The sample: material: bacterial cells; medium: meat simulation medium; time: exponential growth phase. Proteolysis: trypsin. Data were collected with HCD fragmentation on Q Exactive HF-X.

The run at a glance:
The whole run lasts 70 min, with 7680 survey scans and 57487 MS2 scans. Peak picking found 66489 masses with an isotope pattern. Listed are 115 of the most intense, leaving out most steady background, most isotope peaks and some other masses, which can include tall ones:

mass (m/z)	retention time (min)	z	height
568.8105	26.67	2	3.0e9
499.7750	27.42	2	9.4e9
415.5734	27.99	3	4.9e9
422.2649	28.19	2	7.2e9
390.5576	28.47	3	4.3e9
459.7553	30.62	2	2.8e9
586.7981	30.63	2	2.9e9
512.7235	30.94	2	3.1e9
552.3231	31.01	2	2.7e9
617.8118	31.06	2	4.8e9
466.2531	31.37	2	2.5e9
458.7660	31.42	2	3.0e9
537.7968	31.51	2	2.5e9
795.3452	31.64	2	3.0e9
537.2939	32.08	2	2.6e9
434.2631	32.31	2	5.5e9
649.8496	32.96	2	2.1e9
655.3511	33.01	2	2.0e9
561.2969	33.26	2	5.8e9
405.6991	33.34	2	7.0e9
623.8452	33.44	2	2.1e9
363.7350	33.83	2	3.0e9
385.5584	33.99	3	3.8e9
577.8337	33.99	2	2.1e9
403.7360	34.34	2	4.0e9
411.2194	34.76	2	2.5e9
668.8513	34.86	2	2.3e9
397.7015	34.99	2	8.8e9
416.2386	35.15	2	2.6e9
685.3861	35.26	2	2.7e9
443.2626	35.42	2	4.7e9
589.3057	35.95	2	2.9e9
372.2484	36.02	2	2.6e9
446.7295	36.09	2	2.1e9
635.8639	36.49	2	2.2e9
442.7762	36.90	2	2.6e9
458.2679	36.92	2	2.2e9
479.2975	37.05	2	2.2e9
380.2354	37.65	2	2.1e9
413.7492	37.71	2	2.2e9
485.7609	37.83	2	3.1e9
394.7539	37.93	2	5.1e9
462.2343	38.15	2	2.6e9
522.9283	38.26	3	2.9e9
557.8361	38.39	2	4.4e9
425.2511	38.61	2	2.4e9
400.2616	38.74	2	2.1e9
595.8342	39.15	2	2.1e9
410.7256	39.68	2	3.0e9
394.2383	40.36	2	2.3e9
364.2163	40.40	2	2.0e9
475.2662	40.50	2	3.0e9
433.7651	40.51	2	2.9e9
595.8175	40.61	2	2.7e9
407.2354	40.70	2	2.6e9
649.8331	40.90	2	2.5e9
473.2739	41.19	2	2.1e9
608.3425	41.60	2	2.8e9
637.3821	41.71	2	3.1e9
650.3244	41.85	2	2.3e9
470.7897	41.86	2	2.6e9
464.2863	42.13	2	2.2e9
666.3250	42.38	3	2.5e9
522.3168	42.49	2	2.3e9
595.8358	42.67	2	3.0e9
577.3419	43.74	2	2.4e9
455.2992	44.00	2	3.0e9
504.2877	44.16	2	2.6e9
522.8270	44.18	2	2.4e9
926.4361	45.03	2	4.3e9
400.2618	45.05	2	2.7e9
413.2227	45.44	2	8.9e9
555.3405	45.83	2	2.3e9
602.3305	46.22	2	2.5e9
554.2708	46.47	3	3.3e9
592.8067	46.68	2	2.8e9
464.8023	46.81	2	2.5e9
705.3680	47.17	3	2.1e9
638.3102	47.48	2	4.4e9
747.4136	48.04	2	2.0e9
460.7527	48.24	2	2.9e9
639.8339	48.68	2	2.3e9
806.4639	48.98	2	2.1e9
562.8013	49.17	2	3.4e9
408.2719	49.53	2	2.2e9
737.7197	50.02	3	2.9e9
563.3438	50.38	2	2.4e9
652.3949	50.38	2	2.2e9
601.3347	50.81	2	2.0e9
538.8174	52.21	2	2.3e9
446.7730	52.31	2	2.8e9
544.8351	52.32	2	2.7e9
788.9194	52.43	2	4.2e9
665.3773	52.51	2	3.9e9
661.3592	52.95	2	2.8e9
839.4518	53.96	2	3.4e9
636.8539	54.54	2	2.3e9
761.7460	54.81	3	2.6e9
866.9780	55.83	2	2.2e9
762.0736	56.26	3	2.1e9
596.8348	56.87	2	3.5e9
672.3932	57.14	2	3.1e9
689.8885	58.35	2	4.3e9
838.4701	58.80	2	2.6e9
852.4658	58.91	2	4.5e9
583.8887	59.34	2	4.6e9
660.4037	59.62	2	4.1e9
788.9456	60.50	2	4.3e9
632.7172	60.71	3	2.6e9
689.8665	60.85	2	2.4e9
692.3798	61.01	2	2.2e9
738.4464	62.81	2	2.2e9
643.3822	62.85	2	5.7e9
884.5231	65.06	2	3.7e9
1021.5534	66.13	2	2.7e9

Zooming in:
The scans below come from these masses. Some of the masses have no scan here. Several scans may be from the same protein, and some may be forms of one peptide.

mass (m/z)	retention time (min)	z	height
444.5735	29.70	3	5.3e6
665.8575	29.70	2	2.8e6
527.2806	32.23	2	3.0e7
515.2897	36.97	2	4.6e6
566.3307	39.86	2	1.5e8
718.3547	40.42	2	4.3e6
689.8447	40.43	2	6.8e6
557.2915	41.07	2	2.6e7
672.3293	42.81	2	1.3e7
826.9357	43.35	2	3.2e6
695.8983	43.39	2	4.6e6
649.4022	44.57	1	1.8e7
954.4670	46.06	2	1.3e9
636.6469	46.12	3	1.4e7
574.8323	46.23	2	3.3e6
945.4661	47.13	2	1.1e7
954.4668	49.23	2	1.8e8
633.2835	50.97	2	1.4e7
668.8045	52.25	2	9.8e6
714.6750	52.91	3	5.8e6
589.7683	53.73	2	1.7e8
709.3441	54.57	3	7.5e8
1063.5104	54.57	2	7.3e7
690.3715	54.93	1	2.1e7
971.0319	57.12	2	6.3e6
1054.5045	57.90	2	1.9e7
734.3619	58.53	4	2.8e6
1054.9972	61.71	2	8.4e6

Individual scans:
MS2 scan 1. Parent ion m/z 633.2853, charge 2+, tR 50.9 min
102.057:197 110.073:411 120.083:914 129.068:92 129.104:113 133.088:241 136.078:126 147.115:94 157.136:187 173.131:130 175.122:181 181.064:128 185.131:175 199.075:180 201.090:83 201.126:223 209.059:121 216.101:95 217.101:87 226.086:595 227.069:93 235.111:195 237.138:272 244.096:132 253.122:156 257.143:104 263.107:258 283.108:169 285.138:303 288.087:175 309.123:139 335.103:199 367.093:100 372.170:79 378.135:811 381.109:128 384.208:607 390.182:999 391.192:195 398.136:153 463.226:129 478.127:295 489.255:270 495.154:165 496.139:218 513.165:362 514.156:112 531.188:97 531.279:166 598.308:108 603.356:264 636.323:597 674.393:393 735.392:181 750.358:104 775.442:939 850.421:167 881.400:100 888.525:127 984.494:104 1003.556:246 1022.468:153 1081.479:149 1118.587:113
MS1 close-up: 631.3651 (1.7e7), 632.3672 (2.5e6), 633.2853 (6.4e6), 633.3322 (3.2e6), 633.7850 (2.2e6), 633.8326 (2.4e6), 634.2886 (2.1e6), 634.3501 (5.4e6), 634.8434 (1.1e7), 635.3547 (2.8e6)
Ions assigned:
253.122 → y2 +FS
390.182 → y3 +H
489.255 → y4 +V
636.323 → y5 +F
735.392 → y6 +V
850.421 → y7 +D
1022.468 → y9 +GD
244.096 → b2 +EN
235.111 → y2-H2O
372.170 → y3-H2O
226.086 → b2-H2O
227.069 → b2-NH3
283.108 → b3-H2O
398.136 → b4-H2O
513.165 → b5-H2O
102.057 → a1
216.101 → a2
288.087 → internal GDD
384.208 → internal FVH
531.279 → internal FVHF
110.073 → H immonium
120.083 → F immonium
First choice: ENGDDVFVHFS (99%)

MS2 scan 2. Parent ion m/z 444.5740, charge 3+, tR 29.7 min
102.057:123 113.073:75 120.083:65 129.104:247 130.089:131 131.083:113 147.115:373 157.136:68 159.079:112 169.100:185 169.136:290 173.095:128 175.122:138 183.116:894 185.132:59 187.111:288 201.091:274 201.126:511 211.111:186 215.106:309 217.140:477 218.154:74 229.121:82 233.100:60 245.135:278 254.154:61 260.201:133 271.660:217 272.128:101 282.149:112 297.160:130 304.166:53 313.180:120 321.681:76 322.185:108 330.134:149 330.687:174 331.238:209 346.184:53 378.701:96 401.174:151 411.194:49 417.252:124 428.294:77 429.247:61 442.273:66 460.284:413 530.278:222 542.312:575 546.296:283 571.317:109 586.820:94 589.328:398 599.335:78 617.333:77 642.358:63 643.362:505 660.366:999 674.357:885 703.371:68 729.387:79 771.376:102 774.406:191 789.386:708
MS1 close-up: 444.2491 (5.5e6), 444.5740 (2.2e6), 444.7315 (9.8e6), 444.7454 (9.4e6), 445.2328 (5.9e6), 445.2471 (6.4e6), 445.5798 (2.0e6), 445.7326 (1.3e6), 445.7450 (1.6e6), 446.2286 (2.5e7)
Ions assigned:
147.115 → y1 +K
218.154 → y2 +A
331.238 → y3 +L
428.294 → y4 +P
729.387 → y7 +DDA
429.247 → y8++ +K
530.278 → y10++ +SD
586.820 → y11++ +I
159.079 → b2 +GT
129.104 → y1-H2O
130.089 → y1-NH3
201.126 → y2-NH3
254.154 → b3-H2O
131.083 → a2
First choice: GTISDKDDAPLAK at M+1 (99%)

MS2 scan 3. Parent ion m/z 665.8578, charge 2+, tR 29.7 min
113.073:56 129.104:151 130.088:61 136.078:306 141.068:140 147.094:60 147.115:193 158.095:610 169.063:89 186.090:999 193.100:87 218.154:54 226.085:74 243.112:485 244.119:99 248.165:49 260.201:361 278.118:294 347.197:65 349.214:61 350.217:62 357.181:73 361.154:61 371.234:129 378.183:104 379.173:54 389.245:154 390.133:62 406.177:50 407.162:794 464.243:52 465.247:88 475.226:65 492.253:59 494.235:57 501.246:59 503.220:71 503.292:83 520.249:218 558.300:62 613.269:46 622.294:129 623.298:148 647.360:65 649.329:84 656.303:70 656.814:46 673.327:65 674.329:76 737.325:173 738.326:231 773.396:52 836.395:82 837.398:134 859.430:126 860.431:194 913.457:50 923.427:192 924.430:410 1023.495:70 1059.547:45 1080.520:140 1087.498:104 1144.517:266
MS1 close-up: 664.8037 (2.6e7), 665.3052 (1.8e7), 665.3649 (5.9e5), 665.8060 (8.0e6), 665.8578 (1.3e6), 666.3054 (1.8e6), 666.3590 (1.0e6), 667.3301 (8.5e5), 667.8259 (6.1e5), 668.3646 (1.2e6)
Ions assigned:
147.115 → y1 +K
218.154 → y2 +A
1059.547 → y10
130.088 → y1-NH3
141.068 → b2-H2O
First choice: GTISDKDDAPLAK (90%)

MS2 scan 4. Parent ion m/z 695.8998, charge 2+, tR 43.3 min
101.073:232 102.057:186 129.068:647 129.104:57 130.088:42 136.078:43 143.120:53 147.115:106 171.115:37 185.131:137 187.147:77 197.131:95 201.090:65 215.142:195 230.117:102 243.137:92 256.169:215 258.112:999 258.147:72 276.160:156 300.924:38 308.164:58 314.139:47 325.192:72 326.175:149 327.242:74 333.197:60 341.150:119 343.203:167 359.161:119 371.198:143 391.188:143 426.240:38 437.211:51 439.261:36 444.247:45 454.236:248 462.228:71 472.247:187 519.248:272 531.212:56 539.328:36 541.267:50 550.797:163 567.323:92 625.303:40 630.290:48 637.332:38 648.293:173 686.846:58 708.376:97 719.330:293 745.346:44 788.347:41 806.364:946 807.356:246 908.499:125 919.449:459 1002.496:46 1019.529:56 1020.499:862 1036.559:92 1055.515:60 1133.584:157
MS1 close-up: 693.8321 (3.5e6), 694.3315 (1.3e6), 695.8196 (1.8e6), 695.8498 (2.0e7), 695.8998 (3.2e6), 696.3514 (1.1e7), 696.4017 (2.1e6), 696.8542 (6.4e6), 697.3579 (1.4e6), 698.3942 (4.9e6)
Ions assigned:
147.115 → y1 +K
708.376 → y6
908.499 → y8 +TV
1036.559 → y9 +Q
185.131 → b2 +LA
256.169 → b3 +A
129.104 → y1-H2O
130.088 → y1-NH3
1019.529 → y9-NH3
567.323 → b6-NH3
101.073 → Q immonium
136.078 → Y immonium
First choice: LAAVQTVANNYVK (90%)
Another precursor seems to contribute: GAEITISAEGADEK, 2+, precursor 695.85. Ions: b2 129.068, b3 258.112, y2 276.160, b4 371.198, y3 391.188, y4 462.228, b5 472.247, y5 519.248, y6 648.293, y7 719.330, y8 806.364, y9 919.449, y10 1020.499, y11 1133.584

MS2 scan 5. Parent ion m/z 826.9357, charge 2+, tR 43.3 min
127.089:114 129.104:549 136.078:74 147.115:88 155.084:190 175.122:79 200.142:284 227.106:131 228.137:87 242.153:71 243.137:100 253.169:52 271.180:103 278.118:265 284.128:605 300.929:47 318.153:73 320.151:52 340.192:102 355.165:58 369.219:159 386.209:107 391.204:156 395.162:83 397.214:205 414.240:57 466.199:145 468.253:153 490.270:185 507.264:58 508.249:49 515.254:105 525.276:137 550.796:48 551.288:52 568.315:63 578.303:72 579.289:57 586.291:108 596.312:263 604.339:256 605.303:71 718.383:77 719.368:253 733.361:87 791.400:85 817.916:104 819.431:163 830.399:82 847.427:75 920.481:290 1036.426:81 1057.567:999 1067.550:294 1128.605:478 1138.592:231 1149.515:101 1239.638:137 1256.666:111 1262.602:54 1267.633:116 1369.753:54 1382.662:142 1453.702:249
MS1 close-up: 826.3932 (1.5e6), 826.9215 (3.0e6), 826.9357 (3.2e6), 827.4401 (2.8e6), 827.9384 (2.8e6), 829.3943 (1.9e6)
Ions assigned: nothing assigned
First choice: none found

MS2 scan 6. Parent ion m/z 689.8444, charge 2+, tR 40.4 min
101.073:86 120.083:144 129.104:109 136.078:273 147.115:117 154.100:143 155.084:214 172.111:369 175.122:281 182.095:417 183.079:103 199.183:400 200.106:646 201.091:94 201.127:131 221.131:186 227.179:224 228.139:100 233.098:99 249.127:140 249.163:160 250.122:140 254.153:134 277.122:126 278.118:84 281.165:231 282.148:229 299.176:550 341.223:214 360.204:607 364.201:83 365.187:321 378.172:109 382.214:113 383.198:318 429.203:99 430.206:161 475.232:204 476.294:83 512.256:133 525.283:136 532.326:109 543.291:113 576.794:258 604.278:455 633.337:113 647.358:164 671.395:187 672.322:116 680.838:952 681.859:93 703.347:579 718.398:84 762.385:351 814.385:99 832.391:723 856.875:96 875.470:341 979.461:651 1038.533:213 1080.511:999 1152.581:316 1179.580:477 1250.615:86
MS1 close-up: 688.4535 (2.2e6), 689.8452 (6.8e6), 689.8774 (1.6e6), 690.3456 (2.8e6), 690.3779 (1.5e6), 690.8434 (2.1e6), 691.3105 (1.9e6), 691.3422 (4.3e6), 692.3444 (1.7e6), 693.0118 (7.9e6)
Ions assigned:
175.122 → y1 +R
360.204 → y3 +GQ
475.232 → y4 +D
604.278 → y5 +E
703.347 → y6 +V
832.391 → y7 +E
979.461 → y8 +F
1080.511 → y9 +T
1179.580 → y10 +V
1250.615 → y11 +A
200.106 → b2 +QA
299.176 → b3 +V
814.385 → y7-H2O
182.095 → b2-H2O
183.079 → b2-NH3
281.165 → b3-H2O
282.148 → b3-NH3
382.214 → b4-H2O
383.198 → b4-NH3
101.073 → a1
172.111 → a2
680.838 → precursor-H2O++
201.127 → internal VT
221.131 → internal TF-CO
249.127 → internal TF
277.122 → internal FE
378.172 → internal TFE
120.083 → F immonium
First choice: QAVTFEVEDGQR (99%)

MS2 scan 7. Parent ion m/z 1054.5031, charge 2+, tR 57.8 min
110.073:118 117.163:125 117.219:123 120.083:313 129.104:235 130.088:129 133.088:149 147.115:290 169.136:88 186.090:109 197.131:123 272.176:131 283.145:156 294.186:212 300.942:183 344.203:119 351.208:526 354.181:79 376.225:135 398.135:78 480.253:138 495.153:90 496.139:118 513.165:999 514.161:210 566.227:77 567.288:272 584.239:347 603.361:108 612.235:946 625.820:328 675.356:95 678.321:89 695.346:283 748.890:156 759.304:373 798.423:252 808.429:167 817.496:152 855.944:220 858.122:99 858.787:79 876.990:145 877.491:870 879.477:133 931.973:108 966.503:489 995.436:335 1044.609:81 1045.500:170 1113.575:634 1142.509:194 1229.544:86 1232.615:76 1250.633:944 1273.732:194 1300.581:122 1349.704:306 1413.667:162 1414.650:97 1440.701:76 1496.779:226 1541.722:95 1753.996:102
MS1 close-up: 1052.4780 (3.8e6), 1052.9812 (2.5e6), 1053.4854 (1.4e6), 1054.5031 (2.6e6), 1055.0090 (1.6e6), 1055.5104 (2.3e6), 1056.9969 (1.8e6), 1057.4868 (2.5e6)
Ions assigned:
147.115 → y1 +K
294.186 → y2 +F
351.208 → y3 +G
480.253 → y4 +E
567.288 → y5 +S
695.346 → y6 +Q
808.429 → y7 +I
879.477 → y8 +A
966.503 → y9 +S
1113.575 → y10 +F
1250.633 → y11 +H
625.820 → y11++
1349.704 → y12 +V
675.356 → y12++
1496.779 → y13 +F
748.890 → y13++
798.423 → y14++ +V
855.944 → y15++ +D
398.135 → b4
513.165 → b5 +D
612.235 → b6 +V
759.304 → b7 +F
995.436 → b9 +VH
1142.509 → b10 +F
1229.544 → b11 +S
1300.581 → b12 +A
1413.667 → b13 +I
1541.722 → b14 +Q
129.104 → y1-H2O
130.088 → y1-NH3
678.321 → y6-NH3
1232.615 → y11-H2O
495.153 → b5-H2O
496.139 → b5-NH3
584.239 → a6
1045.500 → precursor-H2O++
110.073 → H immonium
120.083 → F immonium
First choice: (pyro)-ENGDDVFVHFSAIQSEGFK (75%); or none of these (25%)

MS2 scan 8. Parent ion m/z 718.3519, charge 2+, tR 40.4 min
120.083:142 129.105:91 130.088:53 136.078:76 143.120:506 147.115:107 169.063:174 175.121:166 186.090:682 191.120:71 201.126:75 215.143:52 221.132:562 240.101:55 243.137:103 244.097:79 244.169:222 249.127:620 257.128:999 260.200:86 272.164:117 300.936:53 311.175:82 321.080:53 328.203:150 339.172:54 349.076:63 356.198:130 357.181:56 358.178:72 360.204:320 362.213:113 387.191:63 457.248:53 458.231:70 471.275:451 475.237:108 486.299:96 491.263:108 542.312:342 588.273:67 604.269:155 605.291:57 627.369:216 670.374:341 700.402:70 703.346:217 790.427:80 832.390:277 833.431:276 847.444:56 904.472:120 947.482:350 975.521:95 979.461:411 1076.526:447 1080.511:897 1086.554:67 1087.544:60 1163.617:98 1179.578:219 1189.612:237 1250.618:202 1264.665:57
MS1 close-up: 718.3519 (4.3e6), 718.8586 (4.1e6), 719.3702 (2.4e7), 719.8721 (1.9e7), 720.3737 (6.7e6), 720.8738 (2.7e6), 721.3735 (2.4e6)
Compared with scan 6, the neutral mass is about 57.02 Da heavier. The two peak together, so the shorter may have broken off the longer in the ion source. The peaks in common include that scan's y3, y4, y6, y7, y8, y9, y10 and y11. Moved by the same mass: that scan's b2 to 257.128 (b3 here), b3 to 356.198 (b4 here).
Ions assigned:
175.121 → y1 +R
360.204 → y3 +GQ
475.237 → y4 +D
703.346 → y6 +VE
832.390 → y7 +E
979.461 → y8 +F
1080.511 → y9 +T
1179.578 → y10 +V
1250.618 → y11 +A
186.090 → b2 +GQ
257.128 → b3 +A
356.198 → b4 +V
457.248 → b5 +T
169.063 → b2-NH3
240.101 → b3-NH3
339.172 → b4-NH3
328.203 → a4
201.126 → internal VT
221.132 → internal TF-CO
249.127 → internal TF
272.164 → internal AVT
120.083 → F immonium
First choice: GQAVTFEVEDGQR (99%)

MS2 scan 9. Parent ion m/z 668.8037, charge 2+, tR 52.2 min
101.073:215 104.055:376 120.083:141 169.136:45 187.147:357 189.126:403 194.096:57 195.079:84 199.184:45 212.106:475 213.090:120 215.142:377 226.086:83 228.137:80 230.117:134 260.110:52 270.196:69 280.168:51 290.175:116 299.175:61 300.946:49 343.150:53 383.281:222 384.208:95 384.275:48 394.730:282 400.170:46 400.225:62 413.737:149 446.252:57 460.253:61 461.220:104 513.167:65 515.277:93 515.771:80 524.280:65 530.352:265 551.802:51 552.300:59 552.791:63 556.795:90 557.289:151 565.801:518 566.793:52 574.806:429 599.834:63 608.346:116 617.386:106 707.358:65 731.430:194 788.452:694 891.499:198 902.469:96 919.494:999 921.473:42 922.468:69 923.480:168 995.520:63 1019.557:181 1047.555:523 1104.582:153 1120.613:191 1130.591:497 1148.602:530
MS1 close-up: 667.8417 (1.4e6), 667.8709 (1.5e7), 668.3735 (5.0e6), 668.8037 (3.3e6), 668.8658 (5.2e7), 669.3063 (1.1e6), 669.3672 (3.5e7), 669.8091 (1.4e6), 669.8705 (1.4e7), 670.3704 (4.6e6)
Ions assigned:
461.220 → y4
707.358 → y6 +FV
226.086 → b2-H2O
513.167 → b5-H2O
120.083 → F immonium
First choice: ENGDDVFVHFSA (50%); or none of these (50%)

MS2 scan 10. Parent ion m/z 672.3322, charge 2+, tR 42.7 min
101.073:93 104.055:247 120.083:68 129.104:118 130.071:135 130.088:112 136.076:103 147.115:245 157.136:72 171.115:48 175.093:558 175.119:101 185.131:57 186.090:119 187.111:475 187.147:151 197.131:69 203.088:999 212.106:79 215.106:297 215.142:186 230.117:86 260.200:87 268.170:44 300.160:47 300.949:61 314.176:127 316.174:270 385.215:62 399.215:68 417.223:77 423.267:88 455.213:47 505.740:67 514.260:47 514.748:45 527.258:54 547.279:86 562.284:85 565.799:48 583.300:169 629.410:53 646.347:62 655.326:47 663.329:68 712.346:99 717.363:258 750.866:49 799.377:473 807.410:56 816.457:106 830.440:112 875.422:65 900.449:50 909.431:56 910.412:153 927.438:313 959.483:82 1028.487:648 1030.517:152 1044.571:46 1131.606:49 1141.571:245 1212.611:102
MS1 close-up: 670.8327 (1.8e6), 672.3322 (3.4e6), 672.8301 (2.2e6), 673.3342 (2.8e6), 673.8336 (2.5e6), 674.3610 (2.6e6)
Ions assigned:
147.115 → y1 +K
260.200 → y2 +I
423.267 → y3 +Y
583.300 → y4 +C(cam)
712.346 → y5 +E
799.377 → y6 +S
927.438 → y7 +Q
1028.487 → y8 +T
514.748 → y8++
1141.571 → y9 +L
1212.611 → y10 +A
203.088 → b2 +MA
316.174 → b3 +L
417.223 → b4 +T
129.104 → y1-H2O
130.088 → y1-NH3
909.431 → y7-H2O
910.412 → y7-NH3
455.213 → y7-H2O++
505.740 → y8-H2O++
562.284 → y9-H2O++
399.215 → b4-H2O
175.093 → a2
663.329 → precursor-H2O++
157.136 → internal AL-CO
185.131 → internal AL
187.147 → internal LT-CO
197.131 → internal LT-H2O
212.106 → internal TQ-H2O
215.142 → internal LT
230.117 → internal TQ
101.073 → Q immonium
104.055 → M immonium
136.076 → Y immonium
First choice: MALTQSEC(cam)YIK (99%)

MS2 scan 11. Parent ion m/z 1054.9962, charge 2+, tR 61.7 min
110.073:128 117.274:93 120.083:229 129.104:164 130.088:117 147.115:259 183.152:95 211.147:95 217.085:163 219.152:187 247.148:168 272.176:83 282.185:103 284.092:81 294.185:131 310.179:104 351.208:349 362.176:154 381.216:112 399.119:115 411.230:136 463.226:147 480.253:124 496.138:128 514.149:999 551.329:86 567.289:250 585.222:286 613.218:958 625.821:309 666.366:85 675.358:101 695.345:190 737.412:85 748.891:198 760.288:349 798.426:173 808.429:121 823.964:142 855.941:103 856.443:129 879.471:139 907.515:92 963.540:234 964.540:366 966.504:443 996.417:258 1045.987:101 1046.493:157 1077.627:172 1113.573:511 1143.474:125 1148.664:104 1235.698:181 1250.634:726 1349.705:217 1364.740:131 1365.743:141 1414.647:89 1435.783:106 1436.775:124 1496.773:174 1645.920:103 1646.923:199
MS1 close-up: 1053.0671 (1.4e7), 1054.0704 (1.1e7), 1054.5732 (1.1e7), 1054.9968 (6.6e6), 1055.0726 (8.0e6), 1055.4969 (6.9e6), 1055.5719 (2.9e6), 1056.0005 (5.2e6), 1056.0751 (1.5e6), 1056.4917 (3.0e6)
Ions assigned:
147.115 → y1 +K
294.185 → y2 +F
351.208 → y3 +G
480.253 → y4 +E
567.289 → y5 +S
695.345 → y6 +Q
808.429 → y7 +I
879.471 → y8 +A
966.504 → y9 +S
1113.573 → y10 +F
1250.634 → y11 +H
625.821 → y11++
1349.705 → y12 +V
675.358 → y12++
1496.773 → y13 +F
748.891 → y13++
798.426 → y14++ +V
855.941 → y15++ +D
284.092 → b3 +EN(-nh3)G
399.119 → b4 +D
514.149 → b5 +D
613.218 → b6 +V
760.288 → b7 +F
996.417 → b9 +VH
1414.647 → b13
129.104 → y1-H2O
130.088 → y1-NH3
463.226 → y4-NH3
496.138 → b5-H2O
585.222 → a6
1045.987 → precursor-H2O++
217.085 → internal SE
219.152 → internal VF-CO
247.148 → internal VF
362.176 → internal DVF
110.073 → H immonium
120.083 → F immonium
856.443 → y15++ isotope
1046.493 → precursor-H2O++ isotope
First choice: EN(-nh3)GDDVFVHFSAIQSEGFK (70%); or none of these (30%)

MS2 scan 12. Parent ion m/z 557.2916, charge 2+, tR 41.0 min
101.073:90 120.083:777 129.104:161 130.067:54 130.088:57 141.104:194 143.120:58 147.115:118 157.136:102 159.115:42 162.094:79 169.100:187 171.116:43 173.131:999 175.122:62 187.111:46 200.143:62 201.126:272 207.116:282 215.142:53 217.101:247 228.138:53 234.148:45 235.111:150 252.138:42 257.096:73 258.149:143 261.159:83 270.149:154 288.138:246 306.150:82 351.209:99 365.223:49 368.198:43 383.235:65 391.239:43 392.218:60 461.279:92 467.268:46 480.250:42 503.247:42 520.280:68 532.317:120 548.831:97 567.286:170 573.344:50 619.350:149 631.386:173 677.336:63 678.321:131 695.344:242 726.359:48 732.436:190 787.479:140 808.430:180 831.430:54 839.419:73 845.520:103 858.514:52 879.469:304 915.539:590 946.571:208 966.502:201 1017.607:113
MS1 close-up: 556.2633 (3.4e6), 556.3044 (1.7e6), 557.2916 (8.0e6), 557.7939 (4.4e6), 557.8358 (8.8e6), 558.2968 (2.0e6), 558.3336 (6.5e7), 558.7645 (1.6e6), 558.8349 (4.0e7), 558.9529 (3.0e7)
Ions assigned:
147.115 → y1 +K
351.209 → y3 +GF
480.250 → y4 +E
567.286 → y5 +S
695.344 → y6 +Q
808.430 → y7 +I
879.469 → y8 +A
966.502 → y9 +S
235.111 → b2 +FS
306.150 → b3 +A
129.104 → y1-H2O
130.088 → y1-NH3
677.336 → y6-H2O
678.321 → y6-NH3
217.101 → b2-H2O
288.138 → b3-H2O
207.116 → a2
101.073 → Q immonium
120.083 → F immonium
First choice: FSAIQSEGFK (99%)

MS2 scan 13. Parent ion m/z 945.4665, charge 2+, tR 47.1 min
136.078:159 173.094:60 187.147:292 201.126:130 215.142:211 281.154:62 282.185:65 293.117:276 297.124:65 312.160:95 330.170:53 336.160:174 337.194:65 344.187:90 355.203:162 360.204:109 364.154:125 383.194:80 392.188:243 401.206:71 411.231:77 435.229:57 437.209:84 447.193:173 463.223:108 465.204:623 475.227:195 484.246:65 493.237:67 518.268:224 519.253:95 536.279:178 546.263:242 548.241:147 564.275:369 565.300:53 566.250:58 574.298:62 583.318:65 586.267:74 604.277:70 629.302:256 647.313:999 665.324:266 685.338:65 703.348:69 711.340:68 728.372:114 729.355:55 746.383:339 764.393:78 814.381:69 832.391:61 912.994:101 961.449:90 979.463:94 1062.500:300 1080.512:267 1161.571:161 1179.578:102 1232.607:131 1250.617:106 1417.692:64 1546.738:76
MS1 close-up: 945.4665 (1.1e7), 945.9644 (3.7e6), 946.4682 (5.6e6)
Ions assigned: nothing assigned
First choice: no reliable match

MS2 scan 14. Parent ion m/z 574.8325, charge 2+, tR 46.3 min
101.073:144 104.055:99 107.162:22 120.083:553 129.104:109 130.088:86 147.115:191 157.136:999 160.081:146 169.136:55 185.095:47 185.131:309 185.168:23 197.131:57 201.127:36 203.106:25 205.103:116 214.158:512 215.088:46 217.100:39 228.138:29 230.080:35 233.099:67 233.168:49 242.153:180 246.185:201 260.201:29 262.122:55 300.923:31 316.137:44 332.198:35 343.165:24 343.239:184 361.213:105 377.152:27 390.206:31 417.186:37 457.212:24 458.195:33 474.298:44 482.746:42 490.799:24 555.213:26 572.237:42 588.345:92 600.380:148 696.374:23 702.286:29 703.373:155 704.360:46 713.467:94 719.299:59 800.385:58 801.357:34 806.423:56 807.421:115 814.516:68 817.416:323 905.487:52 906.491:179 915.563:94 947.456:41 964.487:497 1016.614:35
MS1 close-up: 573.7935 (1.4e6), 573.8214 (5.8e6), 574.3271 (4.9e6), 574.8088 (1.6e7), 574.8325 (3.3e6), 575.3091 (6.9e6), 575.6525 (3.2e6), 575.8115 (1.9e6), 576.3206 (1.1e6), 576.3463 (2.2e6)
Ions assigned:
147.115 → y1 +K
246.185 → y2 +V
343.239 → y3 +P
600.380 → y6 +GSL
713.467 → y7 +L
814.516 → y8 +T
915.563 → y9 +T
1016.614 → y10 +T
233.099 → b2 +MT
129.104 → y1-H2O
130.088 → y1-NH3
215.088 → b2-H2O
316.137 → b3-H2O
417.186 → b4-H2O
205.103 → a2
104.055 → M immonium
First choice: MTTTLGSLPVK at M+1 (99%)

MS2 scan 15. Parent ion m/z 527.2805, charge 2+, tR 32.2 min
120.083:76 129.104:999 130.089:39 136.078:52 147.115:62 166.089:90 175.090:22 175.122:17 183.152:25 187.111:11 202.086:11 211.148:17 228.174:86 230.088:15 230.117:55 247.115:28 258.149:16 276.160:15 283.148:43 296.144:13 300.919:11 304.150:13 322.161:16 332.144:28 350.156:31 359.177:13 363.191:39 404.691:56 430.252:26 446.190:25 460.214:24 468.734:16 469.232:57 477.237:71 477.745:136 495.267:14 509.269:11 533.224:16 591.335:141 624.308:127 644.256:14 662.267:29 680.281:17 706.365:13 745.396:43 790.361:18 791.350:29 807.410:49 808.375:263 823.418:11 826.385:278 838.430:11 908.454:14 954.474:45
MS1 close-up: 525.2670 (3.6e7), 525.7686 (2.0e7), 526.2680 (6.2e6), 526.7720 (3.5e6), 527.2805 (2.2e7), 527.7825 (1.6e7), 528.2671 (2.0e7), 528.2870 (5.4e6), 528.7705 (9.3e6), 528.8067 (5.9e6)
Ions assigned:
147.115 → y1 +K
276.160 → y2 +E
363.191 → y3 +S
477.237 → y4 +N
624.308 → y5 +F
826.385 → y6 +W(ox)
954.474 → y7 +K
477.745 → y7++
228.174 → b2 +VK
430.252 → b3 +W(ox)
129.104 → y1-H2O
130.089 → y1-NH3
258.149 → y2-H2O
460.214 → y4-NH3
230.117 → y4-H2O++
808.375 → y6-H2O
404.691 → y6-H2O++
469.232 → y7-NH3++
211.148 → b2-NH3
202.086 → internal NS
322.161 → internal W(ox)F-CO
350.156 → internal W(ox)F
120.083 → F immonium
First choice: VKW(ox)FNSEK (90%)

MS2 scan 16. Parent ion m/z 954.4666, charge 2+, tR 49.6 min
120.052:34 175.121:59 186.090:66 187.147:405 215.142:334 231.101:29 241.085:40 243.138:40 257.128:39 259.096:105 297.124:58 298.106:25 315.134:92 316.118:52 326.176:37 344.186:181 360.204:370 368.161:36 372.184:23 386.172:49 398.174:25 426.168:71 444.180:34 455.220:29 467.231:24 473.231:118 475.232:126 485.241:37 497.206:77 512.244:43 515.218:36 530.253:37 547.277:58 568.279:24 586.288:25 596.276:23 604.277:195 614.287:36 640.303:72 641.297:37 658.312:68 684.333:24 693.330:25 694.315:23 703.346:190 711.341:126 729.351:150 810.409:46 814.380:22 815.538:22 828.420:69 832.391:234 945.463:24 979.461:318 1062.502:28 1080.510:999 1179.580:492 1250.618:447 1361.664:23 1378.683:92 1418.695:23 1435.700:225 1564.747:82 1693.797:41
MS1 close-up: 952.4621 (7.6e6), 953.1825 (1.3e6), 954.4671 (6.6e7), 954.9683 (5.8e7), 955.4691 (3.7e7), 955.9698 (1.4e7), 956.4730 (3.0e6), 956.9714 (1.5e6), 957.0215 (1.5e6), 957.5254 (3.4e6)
Compared with scan 8, the neutral mass is about 472.23 Da heavier. Recurring here: scan 8's y3, y4, y6, y7, y8, y9, y10 and y11. Shifted by that mass: that scan's b2 to 658.312 (b6 here), b3 to 729.351 (b7 here), b4 to 828.420 (b8 here).
Ions assigned:
175.121 → y1 +R
360.204 → y3 +GQ
475.232 → y4 +D
604.277 → y5 +E
703.346 → y6 +V
832.391 → y7 +E
979.461 → y8 +F
1080.510 → y9 +T
1179.580 → y10 +V
1250.618 → y11 +A
1378.683 → y12 +Q
1435.700 → y13 +G
1564.747 → y14 +E
1693.797 → y15 +E
215.142 → b2 +TL
344.186 → b3 +E
473.231 → b4 +E
530.253 → b5 +G
658.312 → b6 +Q
729.351 → b7 +A
828.420 → b8 +V
814.380 → y7-H2O
1062.502 → y9-H2O
326.176 → b3-H2O
455.220 → b4-H2O
512.244 → b5-H2O
640.303 → b6-H2O
711.341 → b7-H2O
810.409 → b8-H2O
187.147 → a2
945.463 → precursor-H2O++
186.090 → internal GQ
231.101 → internal EE-CO
241.085 → internal EE-H2O
243.138 → internal LE
257.128 → internal GQA
259.096 → internal EE
297.124 → internal EGQ-H2O
298.106 → internal EEG-H2O
315.134 → internal EGQ
316.118 → internal EEG
372.184 → internal LEE
386.172 → internal EGQA
444.180 → internal EEGQ
First choice: TLEEGQAVTFEVEDGQR (99%)

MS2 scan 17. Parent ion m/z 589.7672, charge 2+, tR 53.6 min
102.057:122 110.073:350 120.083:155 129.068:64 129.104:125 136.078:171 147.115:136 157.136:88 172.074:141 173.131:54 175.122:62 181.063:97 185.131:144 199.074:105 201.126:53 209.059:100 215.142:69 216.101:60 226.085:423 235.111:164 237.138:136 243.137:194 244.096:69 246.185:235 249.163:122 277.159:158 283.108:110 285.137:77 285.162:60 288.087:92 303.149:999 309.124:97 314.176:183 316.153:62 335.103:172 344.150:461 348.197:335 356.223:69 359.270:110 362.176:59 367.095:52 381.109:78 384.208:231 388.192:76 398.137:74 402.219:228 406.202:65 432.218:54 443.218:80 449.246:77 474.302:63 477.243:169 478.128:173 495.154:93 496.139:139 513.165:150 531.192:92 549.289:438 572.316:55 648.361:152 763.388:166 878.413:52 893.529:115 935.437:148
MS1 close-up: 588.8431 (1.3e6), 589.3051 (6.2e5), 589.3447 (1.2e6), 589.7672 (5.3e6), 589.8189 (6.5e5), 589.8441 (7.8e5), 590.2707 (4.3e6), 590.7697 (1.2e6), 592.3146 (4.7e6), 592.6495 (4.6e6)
Compared with scan 1, the neutral mass is about 87.04 Da lighter. Shared peaks include that scan's b2. Shifted by that mass: scan 1's y3 to 303.149 (y2 here), y4 to 402.219 (y3 here), y5 to 549.289 (y4 here), y6 to 648.361 (y5 here), y7 to 763.388 (y6 here).
Ions assigned:
303.149 → y2 +HF
402.219 → y3 +V
549.289 → y4 +F
648.361 → y5 +V
763.388 → y6 +D
878.413 → y7 +D
935.437 → y8 +G
244.096 → b2 +EN
285.137 → y2-H2O
384.208 → y3-H2O
226.085 → b2-H2O
283.108 → b3-H2O
398.137 → b4-H2O
513.165 → b5-H2O
102.057 → a1
216.101 → a2
288.087 → internal GDD
362.176 → internal DVF
110.073 → H immonium
120.083 → F immonium
First choice: ENGDDVFVHF (99%)

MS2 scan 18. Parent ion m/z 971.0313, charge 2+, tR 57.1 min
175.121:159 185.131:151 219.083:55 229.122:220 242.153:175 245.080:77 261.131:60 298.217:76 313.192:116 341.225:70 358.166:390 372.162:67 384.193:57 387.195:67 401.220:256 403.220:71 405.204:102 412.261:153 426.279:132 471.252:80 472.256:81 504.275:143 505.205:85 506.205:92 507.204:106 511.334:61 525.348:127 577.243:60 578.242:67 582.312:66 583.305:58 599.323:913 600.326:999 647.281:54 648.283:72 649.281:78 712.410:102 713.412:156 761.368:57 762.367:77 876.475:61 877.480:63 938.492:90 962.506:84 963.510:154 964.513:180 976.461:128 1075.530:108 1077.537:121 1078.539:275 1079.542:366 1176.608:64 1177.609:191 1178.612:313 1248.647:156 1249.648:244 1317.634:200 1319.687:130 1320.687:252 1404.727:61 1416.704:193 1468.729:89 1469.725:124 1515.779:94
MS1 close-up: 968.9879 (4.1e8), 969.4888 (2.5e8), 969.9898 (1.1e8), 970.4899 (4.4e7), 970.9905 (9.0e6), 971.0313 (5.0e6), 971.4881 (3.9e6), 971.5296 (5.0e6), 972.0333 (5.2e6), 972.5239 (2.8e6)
Ions assigned:
405.204 → y3 +EEK
504.275 → y4 +V
976.461 → y8
1075.530 → y9 +V
1317.634 → y11 +NQ
1416.704 → y12 +V
1515.779 → y13 +V
185.131 → b2 +IA
298.217 → b3 +L
426.279 → b4 +Q
525.348 → b5 +V
387.195 → y3-H2O
962.506 → precursor-NH3++
First choice: IALQVVNQVEDEVVEEK (99%)

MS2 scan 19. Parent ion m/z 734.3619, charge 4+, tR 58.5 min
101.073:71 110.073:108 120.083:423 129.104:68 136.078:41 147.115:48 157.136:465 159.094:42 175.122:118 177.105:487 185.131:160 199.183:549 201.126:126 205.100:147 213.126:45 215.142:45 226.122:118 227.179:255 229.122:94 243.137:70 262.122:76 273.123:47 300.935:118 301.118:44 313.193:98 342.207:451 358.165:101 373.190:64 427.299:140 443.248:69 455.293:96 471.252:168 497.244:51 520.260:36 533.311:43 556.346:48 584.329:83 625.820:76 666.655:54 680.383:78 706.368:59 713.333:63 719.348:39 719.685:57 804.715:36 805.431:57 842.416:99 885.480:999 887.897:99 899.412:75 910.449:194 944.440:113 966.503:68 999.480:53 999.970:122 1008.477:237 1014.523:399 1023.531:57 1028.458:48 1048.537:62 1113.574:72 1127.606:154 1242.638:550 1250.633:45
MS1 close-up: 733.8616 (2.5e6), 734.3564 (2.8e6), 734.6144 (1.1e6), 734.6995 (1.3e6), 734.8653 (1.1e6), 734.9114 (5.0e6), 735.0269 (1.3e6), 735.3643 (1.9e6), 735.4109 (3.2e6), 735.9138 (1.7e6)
Ions assigned:
147.115 → y1 +K
966.503 → y9
1113.574 → y10 +F
1250.633 → y11 +H
625.820 → y11++
999.480 → y18++
666.655 → y18+++
804.715 → y21+++ +ERE
842.416 → y22+++ +I
910.449 → y24+++ +GF
205.100 → b2 +GF
262.122 → b3 +G
129.104 → y1-H2O
177.105 → a2
313.193 → internal AIQ
101.073 → Q immonium
110.073 → H immonium
120.083 → F immonium
First choice: GFGFIEREN(deam)GDDVFVHFSAIQSEGFK at M+1 (80%); or GFGFIERENGDDVFVHFSAIQSEGFK at M+2 (10%)
Deamidation and a 13C precursor both add about 1 Da.

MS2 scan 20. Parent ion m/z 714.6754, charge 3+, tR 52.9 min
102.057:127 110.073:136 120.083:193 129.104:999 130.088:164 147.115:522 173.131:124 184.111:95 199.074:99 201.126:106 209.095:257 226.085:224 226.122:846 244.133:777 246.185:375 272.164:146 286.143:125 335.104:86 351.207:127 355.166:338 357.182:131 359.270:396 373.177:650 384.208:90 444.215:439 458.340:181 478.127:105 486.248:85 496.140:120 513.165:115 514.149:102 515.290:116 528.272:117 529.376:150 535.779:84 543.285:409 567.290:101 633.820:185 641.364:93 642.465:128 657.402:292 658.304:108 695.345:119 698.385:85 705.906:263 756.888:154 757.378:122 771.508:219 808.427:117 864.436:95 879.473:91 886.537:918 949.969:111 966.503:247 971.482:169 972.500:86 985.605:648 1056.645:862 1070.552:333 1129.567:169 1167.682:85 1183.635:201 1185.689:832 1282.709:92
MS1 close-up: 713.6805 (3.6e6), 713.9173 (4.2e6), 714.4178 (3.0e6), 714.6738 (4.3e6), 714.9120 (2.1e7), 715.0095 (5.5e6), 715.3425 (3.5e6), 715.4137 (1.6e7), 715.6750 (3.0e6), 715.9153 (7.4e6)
Ions assigned: nothing assigned
First choice: no confident match

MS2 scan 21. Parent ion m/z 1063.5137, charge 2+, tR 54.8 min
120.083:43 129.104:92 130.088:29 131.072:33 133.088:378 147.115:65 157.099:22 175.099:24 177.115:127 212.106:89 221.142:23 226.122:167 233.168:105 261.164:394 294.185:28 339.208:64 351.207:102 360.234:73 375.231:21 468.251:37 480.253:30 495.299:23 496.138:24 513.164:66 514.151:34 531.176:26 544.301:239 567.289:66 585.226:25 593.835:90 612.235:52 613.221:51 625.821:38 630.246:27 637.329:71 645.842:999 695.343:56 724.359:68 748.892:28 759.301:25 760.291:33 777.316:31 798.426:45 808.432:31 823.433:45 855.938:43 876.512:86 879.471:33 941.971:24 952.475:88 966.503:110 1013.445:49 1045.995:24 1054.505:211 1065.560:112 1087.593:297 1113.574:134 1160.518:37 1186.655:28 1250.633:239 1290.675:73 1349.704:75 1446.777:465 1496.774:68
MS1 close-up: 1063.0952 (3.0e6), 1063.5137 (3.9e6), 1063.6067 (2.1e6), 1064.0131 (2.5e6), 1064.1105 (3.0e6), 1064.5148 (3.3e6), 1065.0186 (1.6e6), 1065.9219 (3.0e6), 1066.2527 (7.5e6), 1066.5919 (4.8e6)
Relative to scan 1, this peptide measures about 860.46 Da heavier. Shifted by that mass: scan 1's y2 to 1113.574 (y10 here), y3 to 1250.633 (y11 here), y4 to 1349.704 (y12 here), y5 to 1496.774 (y13 here).
Ions assigned:
147.115 → y1 +K
294.185 → y2 +F
351.207 → y3 +G
480.253 → y4 +E
567.289 → y5 +S
695.343 → y6 +Q
808.432 → y7 +I
879.471 → y8 +A
966.503 → y9 +S
1113.574 → y10 +F
1250.633 → y11 +H
625.821 → y11++
1349.704 → y12 +V
1496.774 → y13 +F
748.892 → y13++
798.426 → y14++ +V
855.938 → y15++ +D
941.971 → y17++ +GD
531.176 → b5
630.246 → b6 +V
777.316 → b7 +F
1013.445 → b9 +VH
1160.518 → b10 +F
129.104 → y1-H2O
130.088 → y1-NH3
513.164 → b5-H2O
514.151 → b5-NH3
612.235 → b6-H2O
613.221 → b6-NH3
759.301 → b7-H2O
760.291 → b7-NH3
1054.505 → precursor-H2O++
120.083 → F immonium
First choice: ENGDDVFVHFSAIQSEGFK (99%)

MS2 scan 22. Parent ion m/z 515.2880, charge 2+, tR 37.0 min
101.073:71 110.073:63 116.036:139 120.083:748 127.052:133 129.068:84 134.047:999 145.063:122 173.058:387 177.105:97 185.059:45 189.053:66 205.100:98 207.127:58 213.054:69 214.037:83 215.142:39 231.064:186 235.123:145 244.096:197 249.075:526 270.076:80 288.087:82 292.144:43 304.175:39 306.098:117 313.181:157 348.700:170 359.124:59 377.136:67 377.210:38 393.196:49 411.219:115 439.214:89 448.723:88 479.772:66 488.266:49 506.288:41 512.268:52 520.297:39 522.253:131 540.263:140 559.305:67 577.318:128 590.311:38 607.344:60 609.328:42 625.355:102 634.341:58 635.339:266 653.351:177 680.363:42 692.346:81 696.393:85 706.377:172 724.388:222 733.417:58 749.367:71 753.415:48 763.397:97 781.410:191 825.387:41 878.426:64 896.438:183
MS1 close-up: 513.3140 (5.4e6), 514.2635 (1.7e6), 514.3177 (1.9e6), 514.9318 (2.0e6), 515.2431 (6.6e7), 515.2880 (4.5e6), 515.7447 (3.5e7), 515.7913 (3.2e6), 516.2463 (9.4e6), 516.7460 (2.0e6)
Ions assigned: nothing assigned
First choice: no confident match

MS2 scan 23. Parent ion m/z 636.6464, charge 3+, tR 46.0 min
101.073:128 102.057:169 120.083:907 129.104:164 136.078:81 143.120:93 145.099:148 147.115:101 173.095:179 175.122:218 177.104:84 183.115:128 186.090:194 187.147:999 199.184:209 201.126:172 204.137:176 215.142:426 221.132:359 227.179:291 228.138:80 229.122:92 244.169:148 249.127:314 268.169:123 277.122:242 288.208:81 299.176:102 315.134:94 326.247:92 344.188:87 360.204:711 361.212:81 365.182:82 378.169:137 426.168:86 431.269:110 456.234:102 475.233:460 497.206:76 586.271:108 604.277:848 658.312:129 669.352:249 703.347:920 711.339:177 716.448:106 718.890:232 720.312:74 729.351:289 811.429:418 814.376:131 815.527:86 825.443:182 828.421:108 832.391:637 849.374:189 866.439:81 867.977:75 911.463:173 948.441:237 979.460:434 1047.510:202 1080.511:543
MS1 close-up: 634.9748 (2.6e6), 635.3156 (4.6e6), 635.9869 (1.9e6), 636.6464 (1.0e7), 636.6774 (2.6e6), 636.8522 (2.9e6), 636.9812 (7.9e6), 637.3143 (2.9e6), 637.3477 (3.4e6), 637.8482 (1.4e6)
Same neutral mass as scan 16, at another charge, but 4 min earlier. Shared peaks include that scan's y1, y3, y4, y5, y6, y7, y8 and y9.
Ions assigned:
175.122 → y1 +R
360.204 → y3 +GQ
475.233 → y4 +D
604.277 → y5 +E
703.347 → y6 +V
832.391 → y7 +E
979.460 → y8 +F
1080.511 → y9 +T
215.142 → b2 +TL
344.188 → b3 +E
658.312 → b6 +EGQ
729.351 → b7 +A
828.421 → b8 +V
586.271 → y5-H2O
814.376 → y7-H2O
711.339 → b7-H2O
911.463 → b9-H2O
187.147 → a2
183.115 → internal VT-H2O
186.090 → internal GQ
201.126 → internal VT
221.132 → internal TF-CO
229.122 → internal EV
249.127 → internal TF
277.122 → internal FE
299.176 → internal QAV
315.134 → internal EGQ
378.169 → internal TFE
101.073 → Q immonium
102.057 → E immonium
120.083 → F immonium
First choice: TLEEGQAVTFEVEDGQR (99%)

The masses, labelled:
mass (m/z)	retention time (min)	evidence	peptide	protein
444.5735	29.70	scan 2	GTISDKDDAPLAK at M+1	Penicillin-binding transpeptidase domain-containing protein (A0A1D2KUQ2)
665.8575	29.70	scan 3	GTISDKDDAPLAK	Penicillin-binding transpeptidase domain-containing protein (A0A1D2KUQ2)
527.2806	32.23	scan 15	VKW(ox)FNSEK	cspC
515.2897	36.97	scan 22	unlabelled	-
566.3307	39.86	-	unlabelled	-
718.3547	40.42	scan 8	GQAVTFEVEDGQR	cspC
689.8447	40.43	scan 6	QAVTFEVEDGQR	cspC
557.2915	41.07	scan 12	FSAIQSEGFK	cspC
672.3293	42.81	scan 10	MALTQSEC(cam)YIK	DnaD domain protein (A0A1D2KD25)
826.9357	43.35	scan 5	unlabelled	-
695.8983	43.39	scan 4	LAAVQTVANNYVK	Penicillin-binding transpeptidase domain-containing protein (A0A1D2KUQ2)
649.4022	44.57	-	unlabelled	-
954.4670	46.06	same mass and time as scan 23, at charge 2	TLEEGQAVTFEVEDGQR	cspC
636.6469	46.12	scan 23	TLEEGQAVTFEVEDGQR	cspC
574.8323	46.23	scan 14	MTTTLGSLPVK at M+1	Penicillin-binding transpeptidase domain-containing protein (A0A1D2KUQ2)
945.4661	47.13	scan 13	unlabelled	-
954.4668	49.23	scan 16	TLEEGQAVTFEVEDGQR	cspC
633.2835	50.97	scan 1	ENGDDVFVHFS	cspC
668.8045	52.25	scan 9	ENGDDVFVHFSA (uncertain)	cspC, if the peptide is right
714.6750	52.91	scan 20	unlabelled	-
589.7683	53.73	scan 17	ENGDDVFVHF	cspC
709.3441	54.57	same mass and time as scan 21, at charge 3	ENGDDVFVHFSAIQSEGFK	cspC
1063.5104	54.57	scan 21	ENGDDVFVHFSAIQSEGFK	cspC
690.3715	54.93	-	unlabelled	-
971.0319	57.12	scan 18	IALQVVNQVEDEVVEEK	DnaD domain protein (A0A1D2KD25)
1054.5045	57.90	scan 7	(pyro)-ENGDDVFVHFSAIQSEGFK (uncertain)	cspC, if the peptide is right
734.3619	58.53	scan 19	GFGFIEREN(deam)GDDVFVHFSAIQSEGFK at M+1 (uncertain)	cspC
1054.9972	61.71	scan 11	EN(-nh3)GDDVFVHFSAIQSEGFK (uncertain)	cspC, if the peptide is right

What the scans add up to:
- Scans 1, 6, 8, 12, 15, 16, 17, 19, 21 and 23: 9 peptides of Cold-shock protein (cspC, A0A1D2L855). These scans cover residues 6-56 of its 66 residues. Scans 7, 9 and 11 may belong here too.
- Scans 2, 3, 4 and 14: 3 peptides of Penicillin-binding transpeptidase domain-containing protein (BTBSAS_150067, A0A1D2KUQ2). These scans cover residues 38-50, 119-129 and 171-183 of its 604 residues.
- Scans 10 and 18: 2 peptides of DnaD domain protein (BTBSAS_210005, A0A1D2KD25). These scans cover residues 61-71 and 106-122 of its 244 residues.